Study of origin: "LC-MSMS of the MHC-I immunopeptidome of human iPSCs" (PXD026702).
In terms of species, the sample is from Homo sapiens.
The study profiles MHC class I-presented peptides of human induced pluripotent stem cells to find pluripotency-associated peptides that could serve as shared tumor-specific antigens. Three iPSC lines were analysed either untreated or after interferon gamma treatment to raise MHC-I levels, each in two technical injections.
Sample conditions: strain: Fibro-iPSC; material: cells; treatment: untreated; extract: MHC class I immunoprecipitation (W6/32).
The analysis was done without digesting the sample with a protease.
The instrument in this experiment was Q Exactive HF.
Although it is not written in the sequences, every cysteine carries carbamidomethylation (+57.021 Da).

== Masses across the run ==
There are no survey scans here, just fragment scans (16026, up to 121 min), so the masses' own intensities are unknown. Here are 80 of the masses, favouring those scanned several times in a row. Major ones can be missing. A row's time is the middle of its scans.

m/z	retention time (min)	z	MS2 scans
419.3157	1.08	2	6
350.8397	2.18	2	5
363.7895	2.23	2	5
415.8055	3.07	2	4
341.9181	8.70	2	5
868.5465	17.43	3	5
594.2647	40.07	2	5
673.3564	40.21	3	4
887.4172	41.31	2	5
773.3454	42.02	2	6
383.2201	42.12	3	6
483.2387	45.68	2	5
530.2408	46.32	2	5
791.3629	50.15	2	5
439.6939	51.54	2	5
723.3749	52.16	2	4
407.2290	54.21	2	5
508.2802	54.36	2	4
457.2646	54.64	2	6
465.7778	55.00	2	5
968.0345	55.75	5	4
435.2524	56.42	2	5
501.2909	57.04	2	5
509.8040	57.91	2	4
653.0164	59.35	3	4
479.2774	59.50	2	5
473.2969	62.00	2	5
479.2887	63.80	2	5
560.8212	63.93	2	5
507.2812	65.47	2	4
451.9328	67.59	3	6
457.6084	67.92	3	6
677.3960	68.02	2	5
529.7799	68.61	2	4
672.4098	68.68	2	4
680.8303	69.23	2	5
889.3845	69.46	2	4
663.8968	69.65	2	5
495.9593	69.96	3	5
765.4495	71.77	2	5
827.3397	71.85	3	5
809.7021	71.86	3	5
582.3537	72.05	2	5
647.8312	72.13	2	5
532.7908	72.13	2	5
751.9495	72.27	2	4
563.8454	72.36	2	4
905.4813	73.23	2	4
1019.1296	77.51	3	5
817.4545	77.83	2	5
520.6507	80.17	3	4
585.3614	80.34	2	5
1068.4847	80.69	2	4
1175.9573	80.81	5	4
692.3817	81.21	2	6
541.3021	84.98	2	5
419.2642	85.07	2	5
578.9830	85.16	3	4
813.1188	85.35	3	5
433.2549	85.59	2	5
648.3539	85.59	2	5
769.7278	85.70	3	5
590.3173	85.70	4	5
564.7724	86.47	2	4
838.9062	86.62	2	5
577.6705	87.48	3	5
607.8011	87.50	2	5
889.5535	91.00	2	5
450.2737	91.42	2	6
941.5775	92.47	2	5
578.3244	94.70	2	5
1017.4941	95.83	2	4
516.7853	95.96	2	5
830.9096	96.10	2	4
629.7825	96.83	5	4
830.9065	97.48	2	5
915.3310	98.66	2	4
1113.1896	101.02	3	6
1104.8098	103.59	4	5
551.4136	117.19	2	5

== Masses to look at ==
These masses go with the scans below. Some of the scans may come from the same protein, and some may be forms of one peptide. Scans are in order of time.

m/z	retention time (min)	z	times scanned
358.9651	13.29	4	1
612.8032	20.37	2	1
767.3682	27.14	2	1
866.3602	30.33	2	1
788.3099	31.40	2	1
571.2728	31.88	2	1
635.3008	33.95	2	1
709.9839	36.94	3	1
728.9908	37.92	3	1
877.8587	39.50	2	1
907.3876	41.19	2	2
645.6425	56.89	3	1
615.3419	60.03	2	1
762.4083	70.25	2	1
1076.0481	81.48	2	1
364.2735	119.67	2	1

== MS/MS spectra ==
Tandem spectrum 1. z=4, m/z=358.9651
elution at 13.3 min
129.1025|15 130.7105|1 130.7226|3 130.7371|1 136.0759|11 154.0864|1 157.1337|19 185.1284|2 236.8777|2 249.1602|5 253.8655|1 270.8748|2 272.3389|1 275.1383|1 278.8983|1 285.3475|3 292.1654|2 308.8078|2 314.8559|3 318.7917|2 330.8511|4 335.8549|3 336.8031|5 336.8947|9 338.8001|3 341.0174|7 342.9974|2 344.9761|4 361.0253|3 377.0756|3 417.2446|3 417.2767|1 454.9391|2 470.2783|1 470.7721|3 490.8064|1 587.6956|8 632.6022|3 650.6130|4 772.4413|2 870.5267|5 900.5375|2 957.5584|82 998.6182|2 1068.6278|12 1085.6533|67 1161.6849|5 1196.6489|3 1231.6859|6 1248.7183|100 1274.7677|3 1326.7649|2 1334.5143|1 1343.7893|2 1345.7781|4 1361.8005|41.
Identified fragments: {"772.44": "y6", "900.54": "y7 +K", "957.56": "y8 +G", "1085.65": "y9 +K", "1248.72": "y10 +Y", "1361.80": "y11 +L", "185.13": "b2 +AL", "470.28": "y8-H2O 2+", "470.77": "y8-NH3 2+", "1068.63": "y9-NH3", "1231.69": "y10-NH3", "1343.79": "y11-H2O", "157.13": "a2", "292.17": "int YK", "136.08": "Y immonium"}
Sequence: ALYKGKKERPRS
Reliability: 0.99
Also possible: nothing close
From: Small ribosomal subunit protein uS12 (RPS23, P62266)

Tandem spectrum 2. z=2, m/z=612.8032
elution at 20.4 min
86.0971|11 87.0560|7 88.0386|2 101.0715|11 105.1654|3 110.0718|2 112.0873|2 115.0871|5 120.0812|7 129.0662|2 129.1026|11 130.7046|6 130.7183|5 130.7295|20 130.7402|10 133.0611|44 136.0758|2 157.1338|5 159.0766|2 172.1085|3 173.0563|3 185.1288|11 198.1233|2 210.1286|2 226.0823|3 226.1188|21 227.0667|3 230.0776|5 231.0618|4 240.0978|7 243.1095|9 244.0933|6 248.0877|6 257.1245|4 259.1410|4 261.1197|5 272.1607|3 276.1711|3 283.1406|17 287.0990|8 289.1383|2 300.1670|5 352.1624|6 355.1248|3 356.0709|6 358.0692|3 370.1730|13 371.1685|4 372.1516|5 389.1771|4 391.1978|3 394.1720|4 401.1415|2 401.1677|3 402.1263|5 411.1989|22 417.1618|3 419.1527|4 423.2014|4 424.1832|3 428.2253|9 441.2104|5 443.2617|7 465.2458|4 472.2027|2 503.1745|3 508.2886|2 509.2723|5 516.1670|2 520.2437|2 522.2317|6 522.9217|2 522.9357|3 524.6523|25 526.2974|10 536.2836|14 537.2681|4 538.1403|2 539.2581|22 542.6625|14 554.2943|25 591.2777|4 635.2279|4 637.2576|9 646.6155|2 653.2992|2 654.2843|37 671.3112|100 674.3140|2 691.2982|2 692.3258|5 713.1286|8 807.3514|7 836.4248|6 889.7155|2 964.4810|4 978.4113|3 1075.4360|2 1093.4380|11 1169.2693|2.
Identified fragments: {"133.06": "y1 +N", "261.12": "y2 +Q", "389.18": "y3 +Q", "671.31": "y6 +PGQ", "185.13": "b2 +IA", "272.16": "b3 +S", "554.29": "b6 +GPQ", "836.42": "b9 +PGQ", "964.48": "b10 +Q", "243.11": "y2-H2O", "244.09": "y2-NH3", "371.17": "y3-H2O", "372.15": "y3-NH3", "654.28": "y6-NH3", "536.28": "b6-H2O", "537.27": "b6-NH3", "157.13": "a2", "526.30": "a6", "283.14": "int GPQ", "370.17": "int SGPQ", "411.20": "int QPGQ", "539.26": "int PGQQQ", "86.10": "L/I immonium", "87.06": "N immonium", "101.07": "Q immonium"}
Sequence: IASGPQPGQQQN
Reliability: 0.99
Also possible: nothing close
From: Mothers against decapentaplegic homolog 4 (SMAD4, Q13485)
Likely also present: FKDEATDGGGDN (2+), giving y2 248.09, b2 276.17, b3 391.20, y5 419.15, b4 520.24, b5 591.28, y7 635.23, b6 692.33, b7 807.35, b10 978.41, b11 1093.44

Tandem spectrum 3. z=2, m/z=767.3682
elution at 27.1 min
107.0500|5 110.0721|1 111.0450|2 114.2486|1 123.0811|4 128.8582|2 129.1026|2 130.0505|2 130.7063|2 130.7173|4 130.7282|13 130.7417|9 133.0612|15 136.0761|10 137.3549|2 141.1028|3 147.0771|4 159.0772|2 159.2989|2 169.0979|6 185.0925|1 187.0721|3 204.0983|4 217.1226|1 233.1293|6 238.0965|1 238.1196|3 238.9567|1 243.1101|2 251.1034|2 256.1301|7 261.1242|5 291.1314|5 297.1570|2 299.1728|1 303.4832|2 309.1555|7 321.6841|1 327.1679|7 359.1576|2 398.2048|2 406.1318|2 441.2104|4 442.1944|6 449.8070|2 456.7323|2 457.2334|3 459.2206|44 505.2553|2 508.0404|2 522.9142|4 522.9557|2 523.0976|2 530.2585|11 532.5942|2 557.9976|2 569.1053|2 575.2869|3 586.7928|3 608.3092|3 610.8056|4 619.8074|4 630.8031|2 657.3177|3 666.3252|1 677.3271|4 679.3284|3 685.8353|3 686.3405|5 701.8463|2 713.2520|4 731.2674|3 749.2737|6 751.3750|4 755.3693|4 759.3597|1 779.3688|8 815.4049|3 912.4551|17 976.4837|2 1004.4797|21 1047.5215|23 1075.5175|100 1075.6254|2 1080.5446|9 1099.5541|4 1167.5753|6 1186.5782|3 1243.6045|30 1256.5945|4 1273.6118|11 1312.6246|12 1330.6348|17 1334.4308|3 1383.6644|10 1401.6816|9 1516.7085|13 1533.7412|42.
Identified fragments: {"133.06": "y1 +N", "204.10": "y2 +A", "291.13": "y3 +S", "459.22": "y5 +PA", "530.26": "y6 +A", "755.37": "y8 +PQ", "1099.55": "y11 +SRT", "1186.58": "y12 +S", "1273.61": "y13 +S", "685.84": "y14 2+ +P", "261.12": "b2 +YP", "779.37": "b7", "1004.48": "b9 +PQ", "1075.52": "b10 +A", "586.79": "b11 2+ +P", "1243.60": "b12 +A", "1330.63": "b13 +S", "1401.68": "b14 +A", "187.07": "y2-NH3", "441.21": "y5-H2O", "442.19": "y5-NH3", "1256.59": "y13-NH3", "677.33": "y14-NH3 2+", "243.11": "b2-H2O", "1312.62": "b13-H2O", "657.32": "b13-NH3 2+", "1383.66": "b14-H2O", "233.13": "a2", "751.38": "a7", "976.48": "a9", "1047.52": "a10", "1533.74": "precursor", "141.10": "int AP-CO", "159.08": "int AS", "169.10": "int AP", "185.09": "int PS", "238.12": "int PAS-H2O", "256.13": "int PAS", "297.16": "int PQA", "309.16": "int TPQ-H2O", "327.17": "int TPQ", "359.16": "int PSSS", "398.20": "int TPQA", "136.08": "Y immonium"}
Sequence: YPSSSRTPQAPASAN
Reliability: 0.99
Also possible: nothing close
From: Serine/arginine repetitive matrix protein 2 (SRRM2, Q9UQ35)

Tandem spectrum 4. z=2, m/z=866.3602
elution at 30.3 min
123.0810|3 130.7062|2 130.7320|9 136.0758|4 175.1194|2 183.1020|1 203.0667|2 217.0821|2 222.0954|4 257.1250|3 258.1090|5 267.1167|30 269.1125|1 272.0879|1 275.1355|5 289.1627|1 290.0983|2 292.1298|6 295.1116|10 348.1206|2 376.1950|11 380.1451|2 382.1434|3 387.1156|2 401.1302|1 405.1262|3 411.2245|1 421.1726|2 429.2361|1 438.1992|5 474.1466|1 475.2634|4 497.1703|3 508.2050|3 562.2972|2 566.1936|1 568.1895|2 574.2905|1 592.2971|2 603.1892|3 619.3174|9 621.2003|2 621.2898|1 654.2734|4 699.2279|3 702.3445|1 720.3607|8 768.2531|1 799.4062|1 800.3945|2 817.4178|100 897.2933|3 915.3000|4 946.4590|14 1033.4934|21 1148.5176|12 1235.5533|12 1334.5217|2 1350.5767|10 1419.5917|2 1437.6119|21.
Identified fragments: {"175.12": "y1 +R", "289.16": "y2 +N", "376.20": "y3 +S", "475.26": "y4 +V", "562.30": "y5 +S", "619.32": "y6 +G", "720.36": "y7 +T", "817.42": "y8 +P", "946.46": "y9 +E", "1033.49": "y10 +S", "1148.52": "y11 +D", "1235.55": "y12 +S", "1350.58": "y13 +D", "1437.61": "y14 +S", "295.11": "b2 +MY", "382.14": "b3 +S", "497.17": "b4 +D", "699.23": "b6 +SD", "915.30": "b8 +SE", "799.41": "y8-H2O", "800.39": "y8-NH3", "1419.59": "y14-H2O", "566.19": "b5-H2O", "768.25": "b7-H2O", "897.29": "b8-H2O", "267.12": "a2", "203.07": "int SD", "217.08": "int SE", "272.09": "int SDS-H2O", "290.10": "int SDS", "405.13": "int SDSD", "136.08": "Y immonium"}
Sequence: MYSDSDSEPTGSVSNR
Reliability: 0.99
Also possible: nothing close
From: E3 ubiquitin-protein ligase RLIM (RLIM, Q9NVW2)

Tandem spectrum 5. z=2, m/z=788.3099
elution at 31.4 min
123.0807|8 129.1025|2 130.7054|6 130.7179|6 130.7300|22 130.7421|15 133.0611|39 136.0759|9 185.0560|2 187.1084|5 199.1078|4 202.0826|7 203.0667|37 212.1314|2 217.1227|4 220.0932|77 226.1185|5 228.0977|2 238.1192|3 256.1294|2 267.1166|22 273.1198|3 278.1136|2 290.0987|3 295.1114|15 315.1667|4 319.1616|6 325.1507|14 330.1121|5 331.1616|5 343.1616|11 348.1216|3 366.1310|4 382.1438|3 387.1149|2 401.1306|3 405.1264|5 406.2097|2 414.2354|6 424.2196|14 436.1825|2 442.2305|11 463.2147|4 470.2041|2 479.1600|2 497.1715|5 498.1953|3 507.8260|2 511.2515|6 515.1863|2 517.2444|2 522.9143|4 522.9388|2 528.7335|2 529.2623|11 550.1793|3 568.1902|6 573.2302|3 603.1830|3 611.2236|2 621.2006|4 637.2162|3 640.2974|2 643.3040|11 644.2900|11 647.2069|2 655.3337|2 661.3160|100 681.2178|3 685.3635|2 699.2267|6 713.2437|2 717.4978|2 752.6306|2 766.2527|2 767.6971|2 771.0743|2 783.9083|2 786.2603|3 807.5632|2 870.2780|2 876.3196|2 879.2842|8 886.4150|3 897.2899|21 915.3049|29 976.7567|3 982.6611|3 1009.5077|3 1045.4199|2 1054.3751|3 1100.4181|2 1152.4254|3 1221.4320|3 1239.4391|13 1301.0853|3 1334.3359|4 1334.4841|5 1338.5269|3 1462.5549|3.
Compared with scan 4, this peptide measures about 156.10 Da lighter. Shared peaks include scan 4's b2, b3, b4, b6 and b8. Moved by the same mass: scan 4's y2 to 133.06 (y1 here), y3 to 220.09 (y2 here), y4 to 319.16 (y3 here), y6 to 463.21 (y5 here), y8 to 661.32 (y7 here).
Identified fragments: {"133.06": "y1 +N", "220.09": "y2 +S", "319.16": "y3 +V", "463.21": "y5 +GS", "661.32": "y7 +PT", "295.11": "b2 +MY", "382.14": "b3 +S", "497.17": "b4 +D", "699.23": "b6 +SD", "786.26": "b7 +S", "915.30": "b8 +E", "202.08": "y2-H2O", "203.07": "y2-NH3", "643.30": "y7-H2O", "644.29": "y7-NH3", "479.16": "b4-H2O", "681.22": "b6-H2O", "897.29": "b8-H2O", "1152.43": "b11-H2O", "1239.44": "b12-H2O", "1338.53": "b13-H2O", "267.12": "a2", "187.11": "int SV", "199.11": "int PT", "238.12": "int PTG-H2O", "256.13": "int PTG", "290.10": "int SDS", "331.16": "int GSVS", "343.16": "int PTGS", "348.12": "int YSD-H2O", "366.13": "int YSD", "405.13": "int SDSD", "442.23": "int PTGSV", "529.26": "int PTGSVS", "136.08": "Y immonium"}
Sequence: MYSDSDSEPTGSVSN
Reliability: 0.99
Also possible: nothing close
From: E3 ubiquitin-protein ligase RLIM (RLIM, Q9NVW2)

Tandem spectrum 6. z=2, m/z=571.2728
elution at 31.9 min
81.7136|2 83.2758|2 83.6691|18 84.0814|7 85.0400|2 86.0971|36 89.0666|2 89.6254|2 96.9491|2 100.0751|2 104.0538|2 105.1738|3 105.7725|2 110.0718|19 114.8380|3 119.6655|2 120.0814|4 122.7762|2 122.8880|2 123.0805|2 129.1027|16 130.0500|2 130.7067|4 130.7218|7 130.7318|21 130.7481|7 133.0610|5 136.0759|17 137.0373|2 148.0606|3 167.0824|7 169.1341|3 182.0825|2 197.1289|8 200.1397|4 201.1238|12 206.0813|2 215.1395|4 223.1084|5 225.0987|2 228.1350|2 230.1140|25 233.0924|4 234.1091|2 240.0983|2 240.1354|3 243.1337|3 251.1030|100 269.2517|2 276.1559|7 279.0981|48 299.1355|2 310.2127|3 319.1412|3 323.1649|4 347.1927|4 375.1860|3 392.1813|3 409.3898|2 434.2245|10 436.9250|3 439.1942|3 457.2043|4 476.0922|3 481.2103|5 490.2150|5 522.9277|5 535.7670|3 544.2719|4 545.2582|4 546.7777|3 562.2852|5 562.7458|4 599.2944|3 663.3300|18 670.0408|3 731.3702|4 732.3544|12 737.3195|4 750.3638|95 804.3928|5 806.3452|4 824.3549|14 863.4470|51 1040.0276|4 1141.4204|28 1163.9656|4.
Identified fragments: {"148.06": "y1 +E", "276.16": "y2 +K", "347.19": "y3 +A", "434.22": "y4 +S", "562.29": "y5 +Q", "663.33": "y6 +T", "750.36": "y7 +S", "863.45": "y8 +I", "279.10": "b2 +DY", "392.18": "b3 +I", "130.05": "y1-H2O", "544.27": "y5-H2O", "545.26": "y5-NH3", "323.16": "y6-H2O 2+", "732.35": "y7-H2O", "251.10": "a2", "200.14": "int AK", "201.12": "int IS", "230.11": "int TQ", "84.08": "K-NH3 immonium", "86.10": "L/I immonium", "136.08": "Y immonium"}
Sequence: DYISTQSAKE
Reliability: 0.99
Also possible: nothing close
From: Alanyl-tRNA editing protein Aarsd1 (AARSD1, Q9BTE6)

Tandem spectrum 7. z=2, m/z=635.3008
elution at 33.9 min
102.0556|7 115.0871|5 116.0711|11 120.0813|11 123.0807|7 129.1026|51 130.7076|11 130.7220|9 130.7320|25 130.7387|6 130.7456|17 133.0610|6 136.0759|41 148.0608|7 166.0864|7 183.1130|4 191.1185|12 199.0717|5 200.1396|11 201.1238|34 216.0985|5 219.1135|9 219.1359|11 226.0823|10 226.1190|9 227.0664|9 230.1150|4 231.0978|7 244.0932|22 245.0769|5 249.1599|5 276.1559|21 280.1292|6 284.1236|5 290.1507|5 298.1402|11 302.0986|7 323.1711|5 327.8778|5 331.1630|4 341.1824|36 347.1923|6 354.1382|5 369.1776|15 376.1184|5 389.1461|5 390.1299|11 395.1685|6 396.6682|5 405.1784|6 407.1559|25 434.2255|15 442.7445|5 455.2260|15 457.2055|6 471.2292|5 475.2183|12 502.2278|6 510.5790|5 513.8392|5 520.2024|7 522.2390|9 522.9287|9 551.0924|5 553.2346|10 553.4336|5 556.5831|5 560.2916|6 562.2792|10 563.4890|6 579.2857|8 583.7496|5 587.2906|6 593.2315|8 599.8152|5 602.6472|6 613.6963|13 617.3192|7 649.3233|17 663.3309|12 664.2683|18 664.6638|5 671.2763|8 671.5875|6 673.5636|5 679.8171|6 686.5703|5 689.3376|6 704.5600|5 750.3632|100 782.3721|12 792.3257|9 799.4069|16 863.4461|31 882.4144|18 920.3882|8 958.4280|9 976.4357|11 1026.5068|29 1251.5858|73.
Against scan 6, the neutral mass is about 128.06 Da heavier. The peaks in common include that scan's y1, y2, y3, y4, y5, y6, y7 and y8. Shifted by that mass: scan 6's b2 to 407.16 (b3 here).
Identified fragments: {"148.06": "y1 +E", "276.16": "y2 +K", "347.19": "y3 +A", "434.23": "y4 +S", "562.28": "y5 +Q", "663.33": "y6 +T", "750.36": "y7 +S", "863.45": "y8 +I", "1026.51": "y9 +Y", "244.09": "b2 +QD", "407.16": "b3 +Y", "226.08": "b2-H2O", "227.07": "b2-NH3", "389.15": "b3-H2O", "390.13": "b3-NH3", "502.23": "b4-H2O", "976.44": "b9-H2O", "216.10": "a2", "102.06": "E immonium", "136.08": "Y immonium"}
Sequence: QDYISTQSAKE
Reliability: 0.99
Also possible: nothing close
From: Alanyl-tRNA editing protein Aarsd1 (AARSD1, Q9BTE6)

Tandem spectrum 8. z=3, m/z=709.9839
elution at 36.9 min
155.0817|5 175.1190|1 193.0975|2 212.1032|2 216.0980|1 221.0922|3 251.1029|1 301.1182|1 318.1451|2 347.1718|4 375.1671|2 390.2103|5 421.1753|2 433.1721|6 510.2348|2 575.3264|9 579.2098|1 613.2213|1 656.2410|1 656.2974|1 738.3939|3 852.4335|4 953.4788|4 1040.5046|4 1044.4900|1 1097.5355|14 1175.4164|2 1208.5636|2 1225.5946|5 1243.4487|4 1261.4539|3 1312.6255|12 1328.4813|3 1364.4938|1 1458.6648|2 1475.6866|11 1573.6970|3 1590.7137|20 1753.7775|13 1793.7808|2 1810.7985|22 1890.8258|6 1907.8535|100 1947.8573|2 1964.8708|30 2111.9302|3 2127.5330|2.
Identified fragments: {"175.12": "y1 +R", "390.21": "y3 +SQ", "575.33": "y5 +GK", "738.39": "y6 +Y", "852.43": "y7 +N", "953.48": "y8 +T", "1040.50": "y9 +S", "1097.54": "y10 +G", "1225.59": "y11 +Q", "1312.63": "y12 +S", "1475.69": "y13 +Y", "1590.71": "y14 +D", "1753.78": "y15 +Y", "1810.80": "y16 +G", "1907.85": "y17 +P", "1964.87": "y18 +G", "221.09": "b2 +YG", "318.15": "b3 +P", "375.17": "b4 +G", "1208.56": "y11-NH3", "1458.66": "y13-NH3", "1573.70": "y14-NH3", "1793.78": "y16-NH3", "1890.83": "y17-NH3", "1947.86": "y18-NH3", "193.10": "a2", "347.17": "a4", "155.08": "int GP", "212.10": "int GPG", "216.10": "int SQ", "251.10": "int YS", "433.17": "int PGYD"}
Sequence: YGPGYDYSQGSTNYGKSQR
Reliability: 0.99
Also possible: nothing close
From: Heterogeneous nuclear ribonucleoprotein A/B (HNRNPAB, Q99729)

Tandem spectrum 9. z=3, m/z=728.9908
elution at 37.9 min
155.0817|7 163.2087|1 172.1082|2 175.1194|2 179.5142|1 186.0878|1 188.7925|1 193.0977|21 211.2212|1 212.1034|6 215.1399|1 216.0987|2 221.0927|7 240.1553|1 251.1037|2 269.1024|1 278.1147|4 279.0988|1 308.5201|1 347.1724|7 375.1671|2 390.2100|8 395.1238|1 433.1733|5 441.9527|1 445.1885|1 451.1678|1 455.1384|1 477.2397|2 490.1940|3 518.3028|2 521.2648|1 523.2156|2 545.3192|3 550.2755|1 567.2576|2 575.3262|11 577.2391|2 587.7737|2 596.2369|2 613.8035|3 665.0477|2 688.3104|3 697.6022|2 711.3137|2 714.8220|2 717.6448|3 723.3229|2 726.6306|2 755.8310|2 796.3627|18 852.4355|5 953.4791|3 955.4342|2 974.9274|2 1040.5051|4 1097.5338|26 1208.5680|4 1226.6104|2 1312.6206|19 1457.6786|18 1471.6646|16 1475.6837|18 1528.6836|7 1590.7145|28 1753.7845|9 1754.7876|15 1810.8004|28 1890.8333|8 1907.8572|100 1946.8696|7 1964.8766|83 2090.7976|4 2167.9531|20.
Against scan 8, the neutral mass is about 57.02 Da heavier. Shared peaks include that scan's y10, y12, y13, y14, y15, y16, y17 and y18. Moved by the same mass: scan 8's b2 to 278.11 (b3 here), b3 to 375.17 (b4 here).
Identified fragments: {"175.12": "y1 +R", "390.21": "y3 +SQ", "518.30": "y4 +K", "575.33": "y5 +G", "852.44": "y7 +NY", "953.48": "y8 +T", "477.24": "y8 2+", "1040.51": "y9 +S", "1097.53": "y10 +G", "1312.62": "y12 +SQ", "1475.68": "y13 +Y", "1590.71": "y14 +D", "1753.78": "y15 +Y", "1810.80": "y16 +G", "1907.86": "y17 +P", "1964.88": "y18 +G", "221.09": "b2 +GY", "278.11": "b3 +G", "375.17": "b4 +P", "1208.57": "y11-NH3", "1457.68": "y13-H2O", "1890.83": "y17-NH3", "1946.87": "y18-H2O", "577.24": "b6-H2O", "193.10": "a2", "347.17": "a4", "723.32": "precursor-NH3 3+", "155.08": "int GP", "186.09": "int QG", "212.10": "int GPG", "216.10": "int SQ", "251.10": "int YS", "279.10": "int YD", "433.17": "int PGYD", "596.24": "int PGYDY", "1754.79": "y15 isotope"}
Sequence: GYGPGYDYSQGSTNYGKSQR
Reliability: 0.99
Also possible: nothing close
From: Heterogeneous nuclear ribonucleoprotein A/B (HNRNPAB, Q99729)

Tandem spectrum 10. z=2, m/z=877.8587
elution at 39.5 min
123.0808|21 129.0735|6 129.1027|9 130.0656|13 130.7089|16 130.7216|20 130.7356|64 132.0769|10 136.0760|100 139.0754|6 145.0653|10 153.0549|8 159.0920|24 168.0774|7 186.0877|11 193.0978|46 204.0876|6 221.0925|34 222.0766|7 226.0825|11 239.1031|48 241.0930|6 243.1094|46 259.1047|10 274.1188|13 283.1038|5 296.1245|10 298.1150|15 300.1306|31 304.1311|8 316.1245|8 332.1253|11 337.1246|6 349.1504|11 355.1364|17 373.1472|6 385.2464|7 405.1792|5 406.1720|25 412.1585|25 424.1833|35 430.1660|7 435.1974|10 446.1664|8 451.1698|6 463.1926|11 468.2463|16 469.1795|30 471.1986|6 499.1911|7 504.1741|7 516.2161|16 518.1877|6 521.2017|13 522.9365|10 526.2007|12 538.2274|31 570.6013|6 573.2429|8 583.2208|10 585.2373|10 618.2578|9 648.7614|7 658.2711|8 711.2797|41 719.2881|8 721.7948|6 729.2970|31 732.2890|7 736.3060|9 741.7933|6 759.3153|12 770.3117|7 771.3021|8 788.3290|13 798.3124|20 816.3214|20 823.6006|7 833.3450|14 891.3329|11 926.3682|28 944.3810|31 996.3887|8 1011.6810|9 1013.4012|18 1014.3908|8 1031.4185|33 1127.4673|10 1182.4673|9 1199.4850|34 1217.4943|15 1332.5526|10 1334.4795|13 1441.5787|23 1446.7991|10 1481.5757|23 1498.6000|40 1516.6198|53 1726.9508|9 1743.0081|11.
Identified fragments: {"239.10": "y2 +YG", "296.12": "y3 +G", "424.18": "y4 +Q", "538.23": "y5 +N", "259.10": "b4", "316.12": "b5 +G", "373.15": "b6 +G", "430.17": "b7 +G", "729.30": "b11", "816.32": "b12 +S", "944.38": "b13 +Q", "1031.42": "b14 +S", "1217.49": "b15 +W", "1516.62": "b18 +NQG", "221.09": "y2-H2O", "406.17": "y4-H2O", "521.20": "y5-NH3", "241.09": "b4-H2O", "298.12": "b5-H2O", "355.14": "b6-H2O", "412.16": "b7-H2O", "469.18": "b8-H2O", "526.20": "b9-H2O", "583.22": "b10-H2O", "711.28": "b11-H2O", "798.31": "b12-H2O", "926.37": "b13-H2O", "1013.40": "b14-H2O", "1014.39": "b14-NH3", "1199.49": "b15-H2O", "1441.58": "b17-H2O", "1498.60": "b18-H2O", "788.33": "a12", "186.09": "int GQ", "243.11": "int NQ", "274.12": "int SW", "300.13": "int NQG", "349.15": "int QGY", "463.19": "int NQGY", "136.08": "Y immonium", "159.09": "W immonium"}
Sequence: GSGGGGGGGGQSQSWNQGYG
Reliability: 0.99
Also possible: nothing close
From: Heterogeneous nuclear ribonucleoprotein A/B (HNRNPAB, Q99729)

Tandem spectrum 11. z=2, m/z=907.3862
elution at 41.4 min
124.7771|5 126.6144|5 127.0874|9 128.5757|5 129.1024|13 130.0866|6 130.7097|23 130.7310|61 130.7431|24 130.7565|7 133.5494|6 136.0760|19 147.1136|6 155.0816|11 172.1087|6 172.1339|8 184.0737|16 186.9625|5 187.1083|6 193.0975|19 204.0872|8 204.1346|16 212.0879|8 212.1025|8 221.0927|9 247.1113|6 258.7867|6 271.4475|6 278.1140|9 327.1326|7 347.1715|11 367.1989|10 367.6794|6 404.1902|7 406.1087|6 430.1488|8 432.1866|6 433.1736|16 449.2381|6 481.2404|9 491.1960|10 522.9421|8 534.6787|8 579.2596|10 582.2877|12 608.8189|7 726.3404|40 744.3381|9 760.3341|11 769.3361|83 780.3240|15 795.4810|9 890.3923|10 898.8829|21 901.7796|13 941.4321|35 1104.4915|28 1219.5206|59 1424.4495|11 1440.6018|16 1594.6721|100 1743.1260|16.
Relative to scan 9, this peptide measures about 371.19 Da lighter. Recurring here: that scan's b2 and b3. Moved by the same mass: scan 9's y4 to 147.11 (y1 here), y5 to 204.13 (y2 here), y7 to 481.24 (y4 here), y8 to 582.29 (y5 here), y10 to 726.34 (y7 here).
Identified fragments: {"147.11": "y1 +K", "204.13": "y2 +G", "367.20": "y3 +Y", "481.24": "y4 +N", "582.29": "y5 +T", "726.34": "y7 +GS", "941.43": "y9 +SQ", "1104.49": "y10 +Y", "1219.52": "y11 +D", "221.09": "b2 +GY", "278.11": "b3 +G", "432.19": "b5 +PG", "129.10": "y1-H2O", "130.09": "y1-NH3", "187.11": "y2-NH3", "193.10": "a2", "404.19": "a5", "898.88": "precursor-NH3 2+", "212.10": "int GPG", "433.17": "int PGYD", "136.08": "Y immonium"}
Sequence: GYGPGYDYSQGSTNYGK
Reliability: 0.99
Also possible: nothing close
From: Heterogeneous nuclear ribonucleoprotein A/B (HNRNPAB, Q99729)

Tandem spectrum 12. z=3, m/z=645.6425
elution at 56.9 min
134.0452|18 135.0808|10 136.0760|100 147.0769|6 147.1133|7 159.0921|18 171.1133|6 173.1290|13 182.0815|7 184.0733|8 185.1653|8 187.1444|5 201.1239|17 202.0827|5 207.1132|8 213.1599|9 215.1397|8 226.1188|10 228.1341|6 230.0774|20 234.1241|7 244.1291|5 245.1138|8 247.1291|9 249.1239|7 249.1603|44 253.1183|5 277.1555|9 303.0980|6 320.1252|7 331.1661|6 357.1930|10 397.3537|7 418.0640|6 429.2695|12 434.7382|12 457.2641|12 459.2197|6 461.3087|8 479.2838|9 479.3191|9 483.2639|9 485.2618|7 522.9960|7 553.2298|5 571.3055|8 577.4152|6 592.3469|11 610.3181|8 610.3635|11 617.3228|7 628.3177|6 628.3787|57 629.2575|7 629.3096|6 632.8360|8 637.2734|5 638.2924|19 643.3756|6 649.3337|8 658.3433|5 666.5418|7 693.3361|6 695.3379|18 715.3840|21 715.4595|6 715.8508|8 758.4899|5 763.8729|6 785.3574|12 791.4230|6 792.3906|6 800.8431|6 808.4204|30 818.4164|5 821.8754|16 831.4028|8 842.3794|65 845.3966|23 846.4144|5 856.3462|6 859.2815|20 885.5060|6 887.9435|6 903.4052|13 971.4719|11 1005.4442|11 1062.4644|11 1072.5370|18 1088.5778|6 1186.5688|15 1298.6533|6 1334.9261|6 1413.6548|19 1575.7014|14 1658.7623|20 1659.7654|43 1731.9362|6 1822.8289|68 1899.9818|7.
Identified fragments: {"134.05": "y1 +D", "247.13": "y2 +L", "695.34": "y5 +RYE", "808.42": "y6 +I", "971.47": "y7 +Y", "1072.54": "y8 +T", "1186.57": "y9 +N", "1658.76": "y13", "277.16": "b2 +IY", "649.33": "y10-NH3 2+", "249.16": "a2", "459.22": "int DKNT", "136.08": "Y immonium"}
Sequence: IYNDDKNTYIRYELD
Reliability: 0.99
Also possible: nothing close
From: Splicing factor 3B subunit 1 (SF3B1, O75533)

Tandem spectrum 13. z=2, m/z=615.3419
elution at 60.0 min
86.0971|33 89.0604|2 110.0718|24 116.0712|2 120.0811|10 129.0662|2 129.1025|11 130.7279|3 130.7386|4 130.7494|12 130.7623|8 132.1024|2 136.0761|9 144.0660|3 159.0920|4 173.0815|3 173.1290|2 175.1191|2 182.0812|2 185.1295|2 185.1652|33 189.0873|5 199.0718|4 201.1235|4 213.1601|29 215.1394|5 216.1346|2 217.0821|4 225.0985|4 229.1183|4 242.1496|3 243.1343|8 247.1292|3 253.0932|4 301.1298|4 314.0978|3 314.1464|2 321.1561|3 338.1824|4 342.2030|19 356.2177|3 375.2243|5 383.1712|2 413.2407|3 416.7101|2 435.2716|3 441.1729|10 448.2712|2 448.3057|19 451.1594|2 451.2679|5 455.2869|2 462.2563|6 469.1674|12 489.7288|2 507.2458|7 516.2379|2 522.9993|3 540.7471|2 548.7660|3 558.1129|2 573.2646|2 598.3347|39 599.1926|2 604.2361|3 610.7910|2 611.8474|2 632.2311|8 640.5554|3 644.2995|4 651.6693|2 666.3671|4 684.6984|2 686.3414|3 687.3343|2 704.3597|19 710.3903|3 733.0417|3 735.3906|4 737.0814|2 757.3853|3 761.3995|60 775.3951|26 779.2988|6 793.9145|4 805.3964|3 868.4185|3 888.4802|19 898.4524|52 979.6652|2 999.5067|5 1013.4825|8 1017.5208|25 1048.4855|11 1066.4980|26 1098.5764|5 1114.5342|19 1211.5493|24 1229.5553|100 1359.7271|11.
Identified fragments: {"132.10": "y1 +L", "247.13": "y2 +D", "375.22": "y3 +K", "462.26": "y4 +S", "704.36": "y7 +GNA", "775.40": "y8 +A", "888.48": "y9 +L", "1017.52": "y10 +E", "213.16": "b2 +VL", "342.20": "b3 +E", "455.29": "b4 +L", "1098.58": "b11", "229.12": "y2-H2O", "686.34": "y7-H2O", "687.33": "y7-NH3", "757.39": "y8-H2O", "999.51": "y10-H2O", "185.17": "a2", "242.15": "int LAG", "314.15": "int AGNA", "356.22": "int LEL", "86.10": "L/I immonium"}
Sequence: VLELAGNASKDL
Reliability: 0.99
Also possible: nothing close
From: Histone H2A.Z (H2AZ1, P0C0S5) (or a close relative)

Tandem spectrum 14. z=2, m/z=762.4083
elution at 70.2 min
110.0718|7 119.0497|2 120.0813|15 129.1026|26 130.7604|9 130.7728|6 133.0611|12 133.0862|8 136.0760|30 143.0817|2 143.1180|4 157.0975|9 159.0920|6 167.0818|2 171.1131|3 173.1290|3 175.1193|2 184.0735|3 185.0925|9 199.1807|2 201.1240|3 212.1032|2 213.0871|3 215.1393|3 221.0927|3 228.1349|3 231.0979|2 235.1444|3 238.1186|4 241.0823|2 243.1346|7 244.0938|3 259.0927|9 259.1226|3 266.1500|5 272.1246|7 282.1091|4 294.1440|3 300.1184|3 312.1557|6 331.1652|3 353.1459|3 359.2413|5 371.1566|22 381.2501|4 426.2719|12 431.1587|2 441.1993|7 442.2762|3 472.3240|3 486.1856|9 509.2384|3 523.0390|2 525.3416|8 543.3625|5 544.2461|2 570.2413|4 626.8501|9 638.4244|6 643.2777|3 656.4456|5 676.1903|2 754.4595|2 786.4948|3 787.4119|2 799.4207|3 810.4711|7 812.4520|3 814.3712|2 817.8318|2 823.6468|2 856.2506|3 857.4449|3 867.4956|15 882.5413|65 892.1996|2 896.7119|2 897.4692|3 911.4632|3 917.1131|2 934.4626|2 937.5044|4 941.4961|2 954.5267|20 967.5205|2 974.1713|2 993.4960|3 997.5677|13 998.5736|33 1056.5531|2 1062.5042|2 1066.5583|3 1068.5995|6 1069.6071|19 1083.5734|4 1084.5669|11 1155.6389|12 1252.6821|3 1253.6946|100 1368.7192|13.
Identified fragments: {"175.12": "y1 +R", "359.24": "y3 +AL", "472.32": "y4 +L", "543.36": "y5 +A", "656.45": "y6 +L", "882.54": "y8 +PE", "997.57": "y9 +D", "1068.60": "y10 +A", "1155.64": "y11 +S", "1252.68": "y12 +P", "626.85": "y12 2+", "157.10": "b2 +GV", "272.12": "b3 +D", "509.24": "b6-H2O", "129.10": "a2", "282.11": "int DPS-H2O", "300.12": "int DPS", "312.16": "int VDP", "371.16": "int DPSA"}
Sequence: GVDPSADPELALALR
Reliability: 0.99
Also possible: nothing close
From: 26S proteasome non-ATPase regulatory subunit 4 (PSMD4, P55036)

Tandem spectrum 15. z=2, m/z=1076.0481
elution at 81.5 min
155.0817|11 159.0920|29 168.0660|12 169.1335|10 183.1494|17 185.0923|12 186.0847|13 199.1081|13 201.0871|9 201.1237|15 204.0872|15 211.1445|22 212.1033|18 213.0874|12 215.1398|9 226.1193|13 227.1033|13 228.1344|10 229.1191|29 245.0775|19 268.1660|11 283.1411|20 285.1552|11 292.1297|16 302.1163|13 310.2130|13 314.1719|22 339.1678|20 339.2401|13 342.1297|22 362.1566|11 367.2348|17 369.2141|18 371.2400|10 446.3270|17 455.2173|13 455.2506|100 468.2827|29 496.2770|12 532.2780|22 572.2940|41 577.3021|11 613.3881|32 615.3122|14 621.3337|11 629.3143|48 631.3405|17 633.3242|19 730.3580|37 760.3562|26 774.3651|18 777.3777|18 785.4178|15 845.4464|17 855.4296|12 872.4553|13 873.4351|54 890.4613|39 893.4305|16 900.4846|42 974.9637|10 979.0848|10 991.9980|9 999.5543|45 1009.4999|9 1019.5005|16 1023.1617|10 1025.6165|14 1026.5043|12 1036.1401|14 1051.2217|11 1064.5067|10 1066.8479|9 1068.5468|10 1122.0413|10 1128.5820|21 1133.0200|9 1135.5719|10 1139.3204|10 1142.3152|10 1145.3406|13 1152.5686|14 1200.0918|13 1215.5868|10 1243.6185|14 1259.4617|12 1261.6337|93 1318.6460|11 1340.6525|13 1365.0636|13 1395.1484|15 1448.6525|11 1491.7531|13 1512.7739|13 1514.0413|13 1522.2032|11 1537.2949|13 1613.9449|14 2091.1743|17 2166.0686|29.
Identified fragments: {"362.16": "y3 +VED", "572.29": "y5 +PL", "629.31": "y6 +G", "730.36": "y7 +T", "893.43": "y8 +Y", "1261.63": "y12", "314.17": "b3 +LAE", "890.46": "b8", "245.08": "y2-H2O", "1243.62": "y12-H2O", "774.37": "b7-NH3", "872.46": "b8-H2O", "873.44": "b8-NH3", "268.17": "int GPL", "310.21": "int PLV", "367.23": "int GPLV", "369.21": "int PVTA", "532.28": "int PVTAY", "633.32": "int PVTAYT"}
Sequence: LAELNSYVPVTAYTGPLVED
Reliability: 0.90
Also possible: nothing close
From: Ubiquitin-like modifier-activating enzyme 1 (UBA1, P22314)

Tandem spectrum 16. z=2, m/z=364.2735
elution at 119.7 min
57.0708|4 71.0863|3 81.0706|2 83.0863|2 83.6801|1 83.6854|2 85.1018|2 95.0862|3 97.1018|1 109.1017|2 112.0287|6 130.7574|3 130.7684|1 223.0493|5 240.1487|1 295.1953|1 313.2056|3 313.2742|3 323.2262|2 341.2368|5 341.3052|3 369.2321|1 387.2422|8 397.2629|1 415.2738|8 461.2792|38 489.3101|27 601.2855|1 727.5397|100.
Identified fragments: none
Sequence: no reliable match

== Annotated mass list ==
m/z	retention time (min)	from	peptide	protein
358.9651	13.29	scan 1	ALYKGKKERPRS	RPS23
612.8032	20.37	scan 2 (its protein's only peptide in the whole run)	IASGPQPGQQQN	SMAD4 (rests on one peptide)
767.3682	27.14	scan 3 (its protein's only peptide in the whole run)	YPSSSRTPQAPASAN	SRRM2 (rests on one peptide)
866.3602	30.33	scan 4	MYSDSDSEPTGSVSNR	RLIM
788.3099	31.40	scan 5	MYSDSDSEPTGSVSN	RLIM
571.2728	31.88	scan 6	DYISTQSAKE	AARSD1
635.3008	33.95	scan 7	QDYISTQSAKE	AARSD1
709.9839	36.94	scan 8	YGPGYDYSQGSTNYGKSQR	HNRNPAB
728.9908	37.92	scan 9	GYGPGYDYSQGSTNYGKSQR	HNRNPAB
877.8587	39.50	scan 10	GSGGGGGGGGQSQSWNQGYG	HNRNPAB
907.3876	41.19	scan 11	GYGPGYDYSQGSTNYGK	HNRNPAB
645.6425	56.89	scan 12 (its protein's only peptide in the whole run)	IYNDDKNTYIRYELD	SF3B1 (rests on one peptide)
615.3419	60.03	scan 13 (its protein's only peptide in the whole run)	VLELAGNASKDL	H2AZ1 (or a close relative) (rests on one peptide)
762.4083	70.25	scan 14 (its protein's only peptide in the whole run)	GVDPSADPELALALR	PSMD4 (rests on one peptide)
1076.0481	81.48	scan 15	LAELNSYVPVTAYTGPLVED	UBA1
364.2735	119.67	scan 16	unknown	-

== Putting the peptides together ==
- Scans 4 and 5: 2 peptides of E3 ubiquitin-protein ligase RLIM (RLIM, Q9NVW2). These scans cover residues 420-435 of its 624 residues.
- Scans 6 and 7: 2 peptides of Alanyl-tRNA editing protein Aarsd1 (AARSD1, Q9BTE6). These scans cover residues 402-412 of its 412 residues.
- Scans 8, 9, 10 and 11: 4 peptides of Heterogeneous nuclear ribonucleoprotein A/B (HNRNPAB, Q99729). These scans cover residues 254-273 and 302-321 of its 332 residues.